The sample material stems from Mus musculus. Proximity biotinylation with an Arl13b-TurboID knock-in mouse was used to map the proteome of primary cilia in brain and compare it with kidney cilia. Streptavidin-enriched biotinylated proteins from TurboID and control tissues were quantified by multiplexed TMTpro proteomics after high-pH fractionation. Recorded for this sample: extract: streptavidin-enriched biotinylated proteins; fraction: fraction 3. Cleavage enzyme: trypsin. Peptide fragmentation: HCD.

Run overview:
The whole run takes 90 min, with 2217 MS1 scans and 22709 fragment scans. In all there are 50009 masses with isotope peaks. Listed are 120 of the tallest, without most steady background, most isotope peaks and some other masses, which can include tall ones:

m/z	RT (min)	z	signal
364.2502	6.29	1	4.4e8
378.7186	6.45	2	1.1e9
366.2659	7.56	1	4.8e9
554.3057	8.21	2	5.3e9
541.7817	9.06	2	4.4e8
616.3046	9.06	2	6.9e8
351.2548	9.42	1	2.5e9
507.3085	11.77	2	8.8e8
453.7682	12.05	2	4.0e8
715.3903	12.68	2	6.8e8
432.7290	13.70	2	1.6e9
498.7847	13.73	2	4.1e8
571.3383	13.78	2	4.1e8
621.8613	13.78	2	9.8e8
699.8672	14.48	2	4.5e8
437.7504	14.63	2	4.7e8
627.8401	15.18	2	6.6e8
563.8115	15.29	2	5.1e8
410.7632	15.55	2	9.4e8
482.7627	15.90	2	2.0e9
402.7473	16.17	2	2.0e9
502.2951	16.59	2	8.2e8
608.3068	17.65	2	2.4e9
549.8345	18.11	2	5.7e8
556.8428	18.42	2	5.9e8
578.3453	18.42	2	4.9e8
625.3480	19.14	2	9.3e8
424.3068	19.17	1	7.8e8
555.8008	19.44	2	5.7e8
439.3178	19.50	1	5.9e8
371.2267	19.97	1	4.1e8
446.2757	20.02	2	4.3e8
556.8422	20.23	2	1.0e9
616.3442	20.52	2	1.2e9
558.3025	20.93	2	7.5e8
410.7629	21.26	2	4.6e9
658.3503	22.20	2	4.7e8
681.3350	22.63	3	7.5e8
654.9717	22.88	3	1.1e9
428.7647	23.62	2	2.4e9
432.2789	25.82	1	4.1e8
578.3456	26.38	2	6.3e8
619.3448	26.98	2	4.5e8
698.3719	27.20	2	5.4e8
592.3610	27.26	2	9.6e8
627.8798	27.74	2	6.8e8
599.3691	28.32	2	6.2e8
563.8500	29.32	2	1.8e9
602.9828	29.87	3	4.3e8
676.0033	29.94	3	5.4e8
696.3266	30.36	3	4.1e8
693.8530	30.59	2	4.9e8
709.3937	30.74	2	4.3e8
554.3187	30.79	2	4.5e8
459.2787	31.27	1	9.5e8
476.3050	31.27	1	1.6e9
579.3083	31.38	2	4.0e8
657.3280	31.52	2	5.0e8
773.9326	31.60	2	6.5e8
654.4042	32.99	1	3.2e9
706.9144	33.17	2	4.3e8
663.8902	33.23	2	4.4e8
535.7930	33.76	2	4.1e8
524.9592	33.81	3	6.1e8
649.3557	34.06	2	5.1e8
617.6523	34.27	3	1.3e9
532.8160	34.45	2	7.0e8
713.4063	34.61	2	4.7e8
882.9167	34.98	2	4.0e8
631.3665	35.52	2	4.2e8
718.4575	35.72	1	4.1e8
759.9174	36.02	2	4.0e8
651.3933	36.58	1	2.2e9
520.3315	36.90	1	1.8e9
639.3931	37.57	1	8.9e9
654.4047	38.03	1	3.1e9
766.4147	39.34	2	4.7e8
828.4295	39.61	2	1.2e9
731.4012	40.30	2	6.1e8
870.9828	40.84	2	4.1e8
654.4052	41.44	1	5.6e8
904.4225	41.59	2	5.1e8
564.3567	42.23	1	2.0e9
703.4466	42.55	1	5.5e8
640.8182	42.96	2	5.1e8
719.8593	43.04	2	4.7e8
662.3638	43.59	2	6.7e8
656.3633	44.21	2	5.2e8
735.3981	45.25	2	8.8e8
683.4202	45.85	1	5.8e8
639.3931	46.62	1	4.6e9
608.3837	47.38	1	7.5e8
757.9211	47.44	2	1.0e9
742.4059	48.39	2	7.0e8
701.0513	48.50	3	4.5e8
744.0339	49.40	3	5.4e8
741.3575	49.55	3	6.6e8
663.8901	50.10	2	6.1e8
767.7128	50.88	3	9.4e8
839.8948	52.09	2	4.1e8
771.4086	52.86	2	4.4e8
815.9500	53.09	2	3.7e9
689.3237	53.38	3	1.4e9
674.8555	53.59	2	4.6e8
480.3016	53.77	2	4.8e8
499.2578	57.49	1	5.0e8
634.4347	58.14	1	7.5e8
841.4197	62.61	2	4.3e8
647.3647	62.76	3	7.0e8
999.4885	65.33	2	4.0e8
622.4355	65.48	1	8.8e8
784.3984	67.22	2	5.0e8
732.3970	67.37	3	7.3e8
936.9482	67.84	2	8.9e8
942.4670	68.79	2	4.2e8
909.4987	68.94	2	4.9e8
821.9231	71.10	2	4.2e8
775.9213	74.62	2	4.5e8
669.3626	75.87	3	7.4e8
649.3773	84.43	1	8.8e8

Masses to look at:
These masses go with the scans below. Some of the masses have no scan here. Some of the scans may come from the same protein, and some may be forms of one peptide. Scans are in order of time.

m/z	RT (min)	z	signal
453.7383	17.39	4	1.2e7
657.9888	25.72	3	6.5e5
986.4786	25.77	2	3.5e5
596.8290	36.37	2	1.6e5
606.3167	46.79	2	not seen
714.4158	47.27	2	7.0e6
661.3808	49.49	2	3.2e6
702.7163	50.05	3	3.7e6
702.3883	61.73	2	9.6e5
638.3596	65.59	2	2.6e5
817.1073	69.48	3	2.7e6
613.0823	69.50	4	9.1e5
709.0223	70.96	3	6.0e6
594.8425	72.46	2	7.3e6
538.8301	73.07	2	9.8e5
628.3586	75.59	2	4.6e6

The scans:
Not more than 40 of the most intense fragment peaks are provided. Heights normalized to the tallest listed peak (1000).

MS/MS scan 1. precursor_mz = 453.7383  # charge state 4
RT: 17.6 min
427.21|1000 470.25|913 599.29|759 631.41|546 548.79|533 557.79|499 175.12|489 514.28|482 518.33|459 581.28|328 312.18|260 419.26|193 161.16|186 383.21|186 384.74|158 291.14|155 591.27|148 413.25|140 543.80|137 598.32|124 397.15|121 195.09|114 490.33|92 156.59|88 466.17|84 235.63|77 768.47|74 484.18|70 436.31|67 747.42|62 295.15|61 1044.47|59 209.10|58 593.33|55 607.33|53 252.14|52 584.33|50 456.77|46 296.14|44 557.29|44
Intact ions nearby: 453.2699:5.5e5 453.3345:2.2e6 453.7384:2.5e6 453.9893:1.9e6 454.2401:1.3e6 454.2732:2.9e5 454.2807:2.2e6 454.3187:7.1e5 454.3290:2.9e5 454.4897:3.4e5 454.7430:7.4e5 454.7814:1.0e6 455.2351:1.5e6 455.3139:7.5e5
What it could be:
* [TMTpro]-NVIHGSDSVESAHR (0.99)
Protein: Nucleoside diphosphate kinase 3 (Nme3, Q9WV85)
Fragment assignments:
y4+ 470.25
y5+ 599.29
b3+ 631.41
b8-H2O++ 548.79
b8++ 557.79
y1+ 175.12
b7++ 514.28
b2+ 518.33
y5-H2O+ 581.28
y2+ 312.18
b1+ 419.26
y3+ 383.21
b4++ 384.74
y5-H2O++ 291.14
y11++ 591.27
b5++ 413.25
b9-H2O++ 598.32
internal HGSD 397.15
internal HG 195.09
a2+ 490.33
y2++ 156.59
y4++ 235.63
b4+ 768.47
y2-NH3+ 295.15
y10+ 1044.47
internal AH 209.10
b9++ 607.33
b6++ 456.77
y11++++ 296.14

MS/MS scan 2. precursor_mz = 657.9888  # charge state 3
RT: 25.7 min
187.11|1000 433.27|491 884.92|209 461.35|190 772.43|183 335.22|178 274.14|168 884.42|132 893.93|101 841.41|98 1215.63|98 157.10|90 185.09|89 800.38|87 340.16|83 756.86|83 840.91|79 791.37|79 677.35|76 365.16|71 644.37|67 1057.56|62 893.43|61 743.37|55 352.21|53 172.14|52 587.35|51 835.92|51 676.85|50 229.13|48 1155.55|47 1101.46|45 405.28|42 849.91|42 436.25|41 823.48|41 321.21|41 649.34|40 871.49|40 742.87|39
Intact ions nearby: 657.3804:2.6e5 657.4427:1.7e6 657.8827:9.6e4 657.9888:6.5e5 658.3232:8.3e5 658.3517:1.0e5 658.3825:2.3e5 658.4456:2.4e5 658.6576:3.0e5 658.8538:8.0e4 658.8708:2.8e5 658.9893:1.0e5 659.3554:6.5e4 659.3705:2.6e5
What it could be:
* [TMTpro]-QPGGQVADSAHC[Carbamidomethyl]SVSPA (0.99)
Protein: Ras-specific guanine nucleotide-releasing factor 2 (Rasgrf2, P70392)
Fragment assignments:
y2+ 187.11
b1+ 433.27
b15-H2O++ 13C 884.92
b5+ 772.43
y3+ 274.14
b15-H2O++ 884.42
b15++ 13C 893.93
b14-H2O++ 13C 841.41
b10+ 1215.63
internal SP-CO 157.10
internal SP 185.09
b13++ 800.38
internal PGGQ 340.16
b12++ 756.86
b14-H2O++ 840.91
b13-H2O++ 791.37
b11++ 13C 677.35
b4+ 644.37
b8+ 1057.56
b15++ 893.43
b3+ 587.35
b11++ 676.85
y11+ 1101.46
a1+ 405.28
b14++ 849.91
b6+ 871.49

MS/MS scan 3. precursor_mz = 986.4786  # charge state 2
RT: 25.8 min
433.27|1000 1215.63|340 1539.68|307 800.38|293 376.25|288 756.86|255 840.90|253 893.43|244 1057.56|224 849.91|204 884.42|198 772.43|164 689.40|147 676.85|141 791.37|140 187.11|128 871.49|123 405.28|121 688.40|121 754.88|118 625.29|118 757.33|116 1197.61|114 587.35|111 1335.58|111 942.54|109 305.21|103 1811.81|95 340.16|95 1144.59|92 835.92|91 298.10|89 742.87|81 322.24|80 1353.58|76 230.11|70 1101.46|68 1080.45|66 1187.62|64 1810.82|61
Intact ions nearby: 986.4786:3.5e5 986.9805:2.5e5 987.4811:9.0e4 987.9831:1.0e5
The same neutral mass as scan 2, in a different charge state and at about the same time. Shared peaks include that scan's b10+, b11++, b12++, b13++, b14++, b15++, y2+ and y11+.
What it could be:
* [TMTpro]-QPGGQVADSAHC[Carbamidomethyl]SVSPA (0.99)
Protein: Ras-specific guanine nucleotide-releasing factor 2 (Rasgrf2, P70392)
Fragment assignments:
b1+ 433.27
b10+ 1215.63
y16+ 1539.68
b13++ 800.38
b12++ 756.86
b14-H2O++ 840.90
b15++ 893.43
b8+ 1057.56
b14++ 849.91
b15-H2O++ 884.42
b5+ 772.43
b11++ 676.85
b13-H2O++ 791.37
y2+ 187.11
b6+ 871.49
a1+ 405.28
y7+ 757.33
b10-H2O+ 1197.61
b3+ 587.35
b7+ 942.54
cleaved tag 305.21
internal PGGQ 340.16
b9+ 1144.59
internal HC[Carbamidomethyl] 298.10
y11+ 1101.46

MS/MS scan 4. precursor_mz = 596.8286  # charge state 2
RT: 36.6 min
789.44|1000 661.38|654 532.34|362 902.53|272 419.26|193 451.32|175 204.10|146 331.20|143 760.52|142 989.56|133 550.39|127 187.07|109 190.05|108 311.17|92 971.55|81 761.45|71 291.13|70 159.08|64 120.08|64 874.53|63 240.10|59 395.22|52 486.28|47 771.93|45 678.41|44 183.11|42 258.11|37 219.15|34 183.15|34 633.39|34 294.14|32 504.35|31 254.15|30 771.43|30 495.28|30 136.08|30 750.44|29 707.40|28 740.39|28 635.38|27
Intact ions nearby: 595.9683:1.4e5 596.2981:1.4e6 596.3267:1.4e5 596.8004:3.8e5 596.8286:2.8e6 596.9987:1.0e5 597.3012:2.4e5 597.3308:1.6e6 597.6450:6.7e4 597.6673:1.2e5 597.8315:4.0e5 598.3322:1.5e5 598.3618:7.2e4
What it could be:
* [TMTpro]-NLEQISAN (0.99)
Protein: ATP-dependent 6-phosphofructokinase, muscle type (Pfkm, P47857)
Fragment assignments:
b4+ 789.44
b3+ 661.38
b2+ 532.34
b5+ 902.53
b1+ 419.26
y2+ 204.10
b6+ 989.56
y2-NH3+ 187.07
b6-H2O+ 971.55
a4+ 761.45
y3+ 291.13
internal SA 159.08
a5+ 874.53
internal EQ-H2O 240.10
internal EQ 258.11
a3+ 633.39
a2+ 504.35
b4-H2O+ 771.43

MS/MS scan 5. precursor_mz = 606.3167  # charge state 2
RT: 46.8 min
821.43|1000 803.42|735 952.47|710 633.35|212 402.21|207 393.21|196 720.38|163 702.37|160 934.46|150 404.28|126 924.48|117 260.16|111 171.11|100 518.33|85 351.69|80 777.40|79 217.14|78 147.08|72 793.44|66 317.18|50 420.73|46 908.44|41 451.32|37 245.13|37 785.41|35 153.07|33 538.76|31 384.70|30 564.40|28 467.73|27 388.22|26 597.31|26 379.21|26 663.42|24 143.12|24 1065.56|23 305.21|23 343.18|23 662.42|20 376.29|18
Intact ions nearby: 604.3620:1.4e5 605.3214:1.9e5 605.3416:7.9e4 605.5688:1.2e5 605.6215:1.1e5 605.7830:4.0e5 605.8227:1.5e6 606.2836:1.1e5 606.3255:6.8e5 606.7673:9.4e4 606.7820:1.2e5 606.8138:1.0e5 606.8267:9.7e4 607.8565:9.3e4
What it could be:
* [TMTpro]-VNDSTMLGA (0.99)
Protein: Proteasome subunit beta type-4 (Psmb4, P99026)
Fragment assignments:
b5+ 821.43
b5-H2O+ 803.42
b6+ 952.47
b3+ 633.35
b4+ 720.38
b4-H2O+ 702.37
b6-H2O+ 934.46
b1+ 404.28
a6+ 924.48
y3+ 260.16
internal LG 171.11
b2+ 518.33
internal ML-CO 217.14
y2+ 147.08
a5+ 793.44
internal ML 245.13
prec-H2O++ 597.31
internal LG-CO 143.12
b7+ 1065.56
cleaved tag 305.21
a1+ 376.29

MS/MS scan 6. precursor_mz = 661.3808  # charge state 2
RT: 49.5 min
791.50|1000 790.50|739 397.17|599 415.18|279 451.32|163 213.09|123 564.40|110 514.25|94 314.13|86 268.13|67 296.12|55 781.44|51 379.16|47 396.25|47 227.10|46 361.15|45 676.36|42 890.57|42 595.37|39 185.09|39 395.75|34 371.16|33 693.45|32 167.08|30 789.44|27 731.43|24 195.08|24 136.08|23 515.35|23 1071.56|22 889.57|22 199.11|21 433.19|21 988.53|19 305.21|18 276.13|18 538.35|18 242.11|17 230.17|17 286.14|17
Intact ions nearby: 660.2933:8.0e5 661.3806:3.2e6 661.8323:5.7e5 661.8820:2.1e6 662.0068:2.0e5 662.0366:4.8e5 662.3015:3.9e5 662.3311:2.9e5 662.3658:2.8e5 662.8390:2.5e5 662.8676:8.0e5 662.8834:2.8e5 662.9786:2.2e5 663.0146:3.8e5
What it could be:
* [Acetyl]-STTTVPELK[TMTpro] (0.99)
Protein: Tudor-interacting repair regulator protein (Nudt16l1, Q8VHN8)
Fragment assignments:
y4+ 790.50
b4-H2O+ 415.18
y1+ 451.32
b2-H2O+ 213.09
y2+ 564.40
b5-H2O+ 514.25
b3-H2O+ 314.13
internal PE 227.10
y4++ 395.75
y3+ 693.45
y5+ 889.57
internal PE-CO 199.11
b4+ 433.19
cleaved tag 305.21

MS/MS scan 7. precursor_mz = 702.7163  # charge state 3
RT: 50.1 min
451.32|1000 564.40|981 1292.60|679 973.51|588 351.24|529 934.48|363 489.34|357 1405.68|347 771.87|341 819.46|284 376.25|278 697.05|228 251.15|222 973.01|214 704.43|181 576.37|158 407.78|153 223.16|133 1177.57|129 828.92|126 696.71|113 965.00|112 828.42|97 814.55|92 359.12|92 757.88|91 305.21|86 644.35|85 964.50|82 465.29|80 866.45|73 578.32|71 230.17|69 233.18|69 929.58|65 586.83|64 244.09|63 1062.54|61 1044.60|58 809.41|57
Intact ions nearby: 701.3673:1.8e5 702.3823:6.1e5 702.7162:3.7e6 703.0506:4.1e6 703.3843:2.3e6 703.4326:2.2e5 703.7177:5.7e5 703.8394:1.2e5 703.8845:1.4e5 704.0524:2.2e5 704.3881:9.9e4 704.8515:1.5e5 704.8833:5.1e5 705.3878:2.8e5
What it could be:
* [TMTpro]-ALSQDDQDDIHLK[TMTpro] (0.99)
Protein: Ras-specific guanine nucleotide-releasing factor 2 (Rasgrf2, P70392)
Fragment assignments:
y1+ 451.32
y2+ 564.40
b9+ 1292.60
y3++ 351.24
b6+ 934.48
b2+ 489.34
b10+ 1405.68
b11++ 771.87
b5+ 819.46
b1+ 376.25
prec-NH3+++ 697.05
internal IH 251.15
b4+ 704.43
b3+ 576.37
y4++ 407.78
internal IH-CO 223.16
b8+ 1177.57
b12++ 13C 828.92
prec-H2O+++ 696.71
b12++ 828.42
y4+ 814.55
internal QDD 359.12
cleaved tag 305.21
y8++ 644.35
y5++ 465.29
y7-NH3++ 578.32
y5+ 929.58
y7++ 586.83
internal QD 244.09
b7+ 1062.54
y6+ 1044.60
y11++ 809.41

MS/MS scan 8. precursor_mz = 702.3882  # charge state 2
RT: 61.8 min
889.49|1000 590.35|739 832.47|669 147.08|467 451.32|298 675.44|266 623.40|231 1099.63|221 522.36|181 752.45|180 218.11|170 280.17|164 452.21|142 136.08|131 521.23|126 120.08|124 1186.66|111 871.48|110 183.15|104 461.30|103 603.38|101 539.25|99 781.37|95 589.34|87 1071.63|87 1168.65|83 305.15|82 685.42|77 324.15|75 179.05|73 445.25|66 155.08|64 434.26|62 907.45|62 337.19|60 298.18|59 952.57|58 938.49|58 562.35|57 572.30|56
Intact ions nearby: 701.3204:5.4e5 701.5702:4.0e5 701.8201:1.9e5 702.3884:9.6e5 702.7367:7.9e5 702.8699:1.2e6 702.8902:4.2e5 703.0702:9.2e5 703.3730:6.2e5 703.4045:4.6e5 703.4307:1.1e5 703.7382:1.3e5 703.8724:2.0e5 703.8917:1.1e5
What it could be:
* [TMTpro]-GVEIEGPLSAQ (0.99)
Protein: Proteasome subunit beta type-4 (Psmb4, P99026)
Fragment assignments:
b6+ 889.49
b3+ 590.35
b5+ 832.47
y1+ 147.08
b8+ 1099.63
y2+ 218.11
internal PLS-H2O 280.17
b9+ 1186.66
b6-H2O+ 871.48
b2+ 461.30
a8+ 1071.63
b9-H2O+ 1168.65
y3+ 305.15
b4-H2O+ 685.42
internal GP 155.08
internal PLS 298.18
a3+ 562.35
y6+ 572.30

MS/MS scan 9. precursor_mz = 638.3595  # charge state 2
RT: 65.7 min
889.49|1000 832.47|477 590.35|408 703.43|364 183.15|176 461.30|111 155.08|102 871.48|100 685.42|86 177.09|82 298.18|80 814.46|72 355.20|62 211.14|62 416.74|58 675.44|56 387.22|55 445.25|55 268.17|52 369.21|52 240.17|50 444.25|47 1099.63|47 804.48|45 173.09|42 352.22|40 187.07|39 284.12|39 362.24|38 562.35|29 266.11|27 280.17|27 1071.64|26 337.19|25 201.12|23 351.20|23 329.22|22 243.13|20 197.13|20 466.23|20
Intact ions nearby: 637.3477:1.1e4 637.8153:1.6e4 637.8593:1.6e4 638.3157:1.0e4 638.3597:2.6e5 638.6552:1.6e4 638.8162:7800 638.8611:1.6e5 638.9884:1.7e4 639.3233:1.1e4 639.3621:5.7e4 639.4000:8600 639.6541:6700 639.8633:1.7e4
Against scan 8, this peptide measures about 128.06 Da lighter. Recurring here: that scan's b2+, b3+, b5+, b6+ and b8+. Shifted by that mass: that scan's y3+ to 177.09 (y2+ here), y6+ to 444.25 (y5+ here).
What it could be:
* [TMTpro]-GVEIEGPLSA (0.99)
Protein: Proteasome subunit beta type-4 (Psmb4, P99026)
Fragment assignments:
b6+ 889.49
b5+ 832.47
b3+ 590.35
b4+ 703.43
internal PL-CO 183.15
b2+ 461.30
internal GP 155.08
b6-H2O+ 871.48
b4-H2O+ 685.42
y2+ 177.09
internal PLS 298.18
b5-H2O+ 814.46
internal GPLS 355.20
internal PL 211.14
a4+ 675.44
y4+ 387.22
internal GPL 268.17
y4-H2O+ 369.21
y5+ 444.25
b8+ 1099.63
a5+ 804.48
internal EG 187.07
internal EGP 284.12
b1+ 362.24
a3+ 562.35
internal EGP-H2O 266.11
internal PLS-H2O 280.17
a8+ 1071.64
internal LS 201.12
internal EI 243.13

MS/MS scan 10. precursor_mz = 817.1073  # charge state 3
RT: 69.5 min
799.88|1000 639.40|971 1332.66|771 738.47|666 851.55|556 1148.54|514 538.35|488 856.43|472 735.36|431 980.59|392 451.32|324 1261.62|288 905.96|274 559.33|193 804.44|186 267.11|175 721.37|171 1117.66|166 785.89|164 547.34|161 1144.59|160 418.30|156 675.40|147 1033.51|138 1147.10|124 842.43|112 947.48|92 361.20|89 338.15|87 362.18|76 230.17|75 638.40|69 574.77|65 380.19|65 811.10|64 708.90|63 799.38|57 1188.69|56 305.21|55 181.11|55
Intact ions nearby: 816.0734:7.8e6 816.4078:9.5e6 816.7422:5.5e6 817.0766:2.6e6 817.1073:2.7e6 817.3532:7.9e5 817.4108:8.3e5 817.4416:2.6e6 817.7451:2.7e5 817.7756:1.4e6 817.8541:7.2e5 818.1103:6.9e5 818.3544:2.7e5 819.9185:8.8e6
What it could be:
* [TMTpro]-LEQENDDLAHELVTSK[TMTpro] (0.99)
Protein: Rab GTPase-activating protein 1 (Rabgap1, A2AWA9) (or a close relative)
Fragment assignments:
b11++ 799.88
y3+ 639.40
b9+ 1332.66
y4+ 738.47
y5+ 851.55
b7+ 1148.54
y2+ 538.35
b12++ 856.43
b10++ 735.36
y6+ 980.59
y1+ 451.32
b8+ 1261.62
b13++ 905.96
y7++ 559.33
b4+ 804.44
internal HE 267.11
y7+ 1117.66
b2+ 547.34
b1+ 418.30
b3+ 675.40
b6+ 1033.51
b14-H2O++ 947.48
internal AHE 338.15
internal HEL-H2O 362.18
internal HEL 380.19
prec-H2O+++ 811.10
y10++ 708.90
y8+ 1188.69
cleaved tag 305.21

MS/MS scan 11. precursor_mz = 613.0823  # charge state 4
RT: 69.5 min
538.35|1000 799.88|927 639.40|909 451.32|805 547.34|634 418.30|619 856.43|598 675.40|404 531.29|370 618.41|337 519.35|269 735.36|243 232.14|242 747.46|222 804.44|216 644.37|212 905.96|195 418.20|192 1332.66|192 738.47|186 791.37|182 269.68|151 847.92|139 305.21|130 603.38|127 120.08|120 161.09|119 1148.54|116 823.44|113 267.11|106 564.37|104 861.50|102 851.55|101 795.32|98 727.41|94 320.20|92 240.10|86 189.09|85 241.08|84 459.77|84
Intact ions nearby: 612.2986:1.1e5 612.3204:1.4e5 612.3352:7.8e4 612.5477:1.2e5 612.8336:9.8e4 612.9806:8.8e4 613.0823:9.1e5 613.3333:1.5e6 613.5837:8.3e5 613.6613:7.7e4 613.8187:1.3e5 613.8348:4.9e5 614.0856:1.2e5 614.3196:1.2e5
Same neutral mass as scan 10, in a different charge state and at about the same time. Shared peaks include scan 10's b11++, b12++, b13++, y1+, y2+, y3+, y4+ and y5+.
What it could be:
* [TMTpro]-LEQENDDLAHELVTSK[TMTpro] (0.99)
Protein: Rab GTPase-activating protein 1 (Rabgap1, A2AWA9) (or a close relative)
Fragment assignments:
y2+ 538.35
b11++ 799.88
y3+ 639.40
y1+ 451.32
b2+ 547.34
b1+ 418.30
b12++ 856.43
b3+ 675.40
a2+ 519.35
b10++ 735.36
b4+ 804.44
b13++ 905.96
b9+ 1332.66
y4+ 738.47
b11-NH3++ 791.37
y2++ 269.68
b12-NH3++ 847.92
cleaved tag 305.21
internal TS-CO 161.09
b7+ 1148.54
y12++ 823.44
internal HE 267.11
y5+ 851.55
y3++ 320.20
internal TS 189.09

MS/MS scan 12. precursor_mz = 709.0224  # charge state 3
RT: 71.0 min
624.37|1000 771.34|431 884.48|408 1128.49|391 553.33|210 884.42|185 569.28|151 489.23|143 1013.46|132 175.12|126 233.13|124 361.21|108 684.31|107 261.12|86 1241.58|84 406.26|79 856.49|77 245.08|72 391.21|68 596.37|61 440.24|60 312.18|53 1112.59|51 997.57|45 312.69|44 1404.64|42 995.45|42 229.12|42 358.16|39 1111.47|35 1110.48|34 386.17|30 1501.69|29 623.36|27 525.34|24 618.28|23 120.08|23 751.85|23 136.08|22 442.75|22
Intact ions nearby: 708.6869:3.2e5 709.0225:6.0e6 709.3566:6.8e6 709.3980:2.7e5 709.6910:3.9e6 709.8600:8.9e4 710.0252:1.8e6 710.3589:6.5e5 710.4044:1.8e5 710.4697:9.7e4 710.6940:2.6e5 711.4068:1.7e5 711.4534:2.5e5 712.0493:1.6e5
What it could be:
* [TMTpro]-TFAPYIDELSDEQHR (0.99)
Protein: Reticulon-1 (Rtn1, Q8K0T0)
Fragment assignments:
b3+ 624.37
y6+ 771.34
b5+ 884.48
y9+ 1128.49
b2+ 553.33
y7+ 884.42
y4+ 569.28
internal PYID 489.23
y8+ 1013.46
y1+ 175.12
internal PY-CO 233.13
y5+ 684.31
internal PY 261.12
y10+ 1241.58
b1+ 406.26
a5+ 856.49
internal DE 245.08
a3+ 596.37
y3+ 440.24
y2+ 312.18
b7+ 1112.59
b6+ 997.57
y11+ 1404.64
y8-H2O+ 995.45
internal ID 229.12
internal IDE 358.16
y9-NH3+ 1111.47
y9-H2O+ 1110.48
y6++ 386.17
y12+ 1501.69
a2+ 525.34
internal PYIDE 618.28
immonium F 120.08
immonium Y 136.08

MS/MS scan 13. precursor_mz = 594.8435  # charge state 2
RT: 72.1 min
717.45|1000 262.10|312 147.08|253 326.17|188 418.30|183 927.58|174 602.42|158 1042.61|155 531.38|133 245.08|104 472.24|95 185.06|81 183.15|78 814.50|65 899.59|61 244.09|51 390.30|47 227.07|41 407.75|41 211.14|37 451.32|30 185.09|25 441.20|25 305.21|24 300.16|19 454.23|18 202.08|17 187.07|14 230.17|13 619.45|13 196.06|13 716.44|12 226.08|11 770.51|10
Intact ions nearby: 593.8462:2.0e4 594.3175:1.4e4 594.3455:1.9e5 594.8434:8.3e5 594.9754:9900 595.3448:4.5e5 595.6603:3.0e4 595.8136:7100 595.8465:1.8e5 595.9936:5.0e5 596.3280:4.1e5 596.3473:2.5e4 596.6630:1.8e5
What it could be:
* [TMTpro]-ILADPLDQ (0.99)
Protein: Reticulon-1 (Rtn1, Q8K0T0)
Fragment assignments:
b4+ 717.45
y2+ 262.10
y1+ 147.08
internal DPL 326.17
b1+ 418.30
b6+ 927.58
b3+ 602.42
b7+ 1042.61
b2+ 531.38
y2-NH3+ 245.08
y4+ 472.24
internal PL-CO 183.15
b5+ 814.50
a6+ 899.59
y2-H2O+ 244.09
a1+ 390.30
internal PL 211.14
internal DPLD 441.20
cleaved tag 305.21
internal LAD 300.16
y4-H2O+ 454.23
internal AD 187.07

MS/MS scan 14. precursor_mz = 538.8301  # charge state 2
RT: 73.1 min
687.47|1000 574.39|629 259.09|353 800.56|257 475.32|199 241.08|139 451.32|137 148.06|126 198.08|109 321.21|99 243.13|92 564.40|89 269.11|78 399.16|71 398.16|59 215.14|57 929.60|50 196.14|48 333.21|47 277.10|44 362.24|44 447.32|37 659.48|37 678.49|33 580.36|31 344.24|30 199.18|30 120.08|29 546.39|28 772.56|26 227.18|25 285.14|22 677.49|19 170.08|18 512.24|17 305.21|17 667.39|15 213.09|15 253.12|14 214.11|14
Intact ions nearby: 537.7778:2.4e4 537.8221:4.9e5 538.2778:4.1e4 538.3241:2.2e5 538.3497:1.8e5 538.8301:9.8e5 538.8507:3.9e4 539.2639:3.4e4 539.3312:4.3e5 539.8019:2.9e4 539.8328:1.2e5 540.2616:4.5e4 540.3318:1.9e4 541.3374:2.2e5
What it could be:
* [TMTpro]-GIVLLEE (0.35)
* [TMTpro]-GLVLLEE (0.30)
* [TMTpro]-GIVILEE (0.30)
Protein: Mitochondrial fission 1 protein (Fis1, Q9CQ92) (or a close relative)
Fragment assignments (best match):
b4+ 687.47
b3+ 574.39
y2-H2O+ 259.09
b5+ 800.56
b2+ 475.32
y1+ 148.06
internal LE 243.13
internal LE-CO 215.14
b6+ 929.60
y2+ 277.10
b1+ 362.24
a2+ 447.32
a4+ 659.48
internal LL-CO 199.18
a3+ 546.39
a5+ 772.56
internal LL 227.18
cleaved tag 305.21

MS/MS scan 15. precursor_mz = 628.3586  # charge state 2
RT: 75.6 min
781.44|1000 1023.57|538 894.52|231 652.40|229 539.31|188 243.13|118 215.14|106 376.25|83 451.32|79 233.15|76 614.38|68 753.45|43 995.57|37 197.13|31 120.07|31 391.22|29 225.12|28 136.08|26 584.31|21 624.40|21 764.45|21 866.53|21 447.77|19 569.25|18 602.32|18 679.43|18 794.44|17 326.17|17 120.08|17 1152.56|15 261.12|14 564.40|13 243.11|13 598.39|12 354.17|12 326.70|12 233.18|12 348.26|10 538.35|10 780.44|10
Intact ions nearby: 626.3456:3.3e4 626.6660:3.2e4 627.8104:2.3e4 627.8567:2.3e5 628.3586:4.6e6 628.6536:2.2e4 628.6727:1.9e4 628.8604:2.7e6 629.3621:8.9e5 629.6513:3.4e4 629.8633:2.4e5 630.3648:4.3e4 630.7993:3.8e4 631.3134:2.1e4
What it could be:
* [TMTpro]-AYLELEIT (0.99)
Protein: Reticulon-1 (Rtn1, Q8K0T0)
Fragment assignments:
b4+ 781.44
b6+ 1023.57
b5+ 894.52
b3+ 652.40
b2+ 539.31
internal LE 243.13
y2-H2O+ 215.14
b1+ 376.25
y2+ 233.15
a4+ 753.45
a6+ 995.57
y1+ 120.07
internal LE-H2O 225.12
immonium Y 136.08
a3+ 624.40
a5+ 866.53
a1+ 348.26

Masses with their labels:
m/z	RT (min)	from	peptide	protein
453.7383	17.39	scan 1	[TMTpro]-NVIHGSDSVESAHR	Nme3
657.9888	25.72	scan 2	[TMTpro]-QPGGQVADSAHC[Carbamidomethyl]SVSPA	Rasgrf2
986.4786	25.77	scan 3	[TMTpro]-QPGGQVADSAHC[Carbamidomethyl]SVSPA	Rasgrf2
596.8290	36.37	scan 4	[TMTpro]-NLEQISAN	Pfkm
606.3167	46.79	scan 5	[TMTpro]-VNDSTMLGA	Psmb4
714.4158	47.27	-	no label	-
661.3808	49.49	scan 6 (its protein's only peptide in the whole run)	[Acetyl]-STTTVPELK[TMTpro]	Nudt16l1 (rests on one peptide)
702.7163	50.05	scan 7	[TMTpro]-ALSQDDQDDIHLK[TMTpro]	Rasgrf2
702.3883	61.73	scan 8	[TMTpro]-GVEIEGPLSAQ	Psmb4
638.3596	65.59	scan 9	[TMTpro]-GVEIEGPLSA	Psmb4
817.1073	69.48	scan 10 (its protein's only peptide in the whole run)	[TMTpro]-LEQENDDLAHELVTSK[TMTpro]	Rabgap1 (or a close relative) (rests on one peptide)
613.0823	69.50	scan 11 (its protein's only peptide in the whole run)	[TMTpro]-LEQENDDLAHELVTSK[TMTpro]	Rabgap1 (or a close relative) (rests on one peptide)
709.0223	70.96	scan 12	[TMTpro]-TFAPYIDELSDEQHR	Rtn1
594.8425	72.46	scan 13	[TMTpro]-ILADPLDQ	Rtn1
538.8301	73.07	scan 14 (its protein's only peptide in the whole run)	[TMTpro]-GIVLLEE (I or L uncertain)	Fis1 (or a close relative) (rests on one peptide)
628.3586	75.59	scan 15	[TMTpro]-AYLELEIT	Rtn1

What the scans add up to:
- Scans 2, 3 and 7: 2 peptides of Ras-specific guanine nucleotide-releasing factor 2 (Rasgrf2, P70392). These scans cover residues 816-832 and 922-934 of its 1189 residues.
- Scans 5, 8 and 9: 3 peptides of Proteasome subunit beta type-4 (Psmb4, P99026). These scans cover residues 90-98 and 241-251 of its 264 residues.
- Scans 12, 13 and 15: 3 peptides of Reticulon-1 (Rtn1, Q8K0T0). These scans cover residues 181-188, 259-273 and 663-670 of its 780 residues.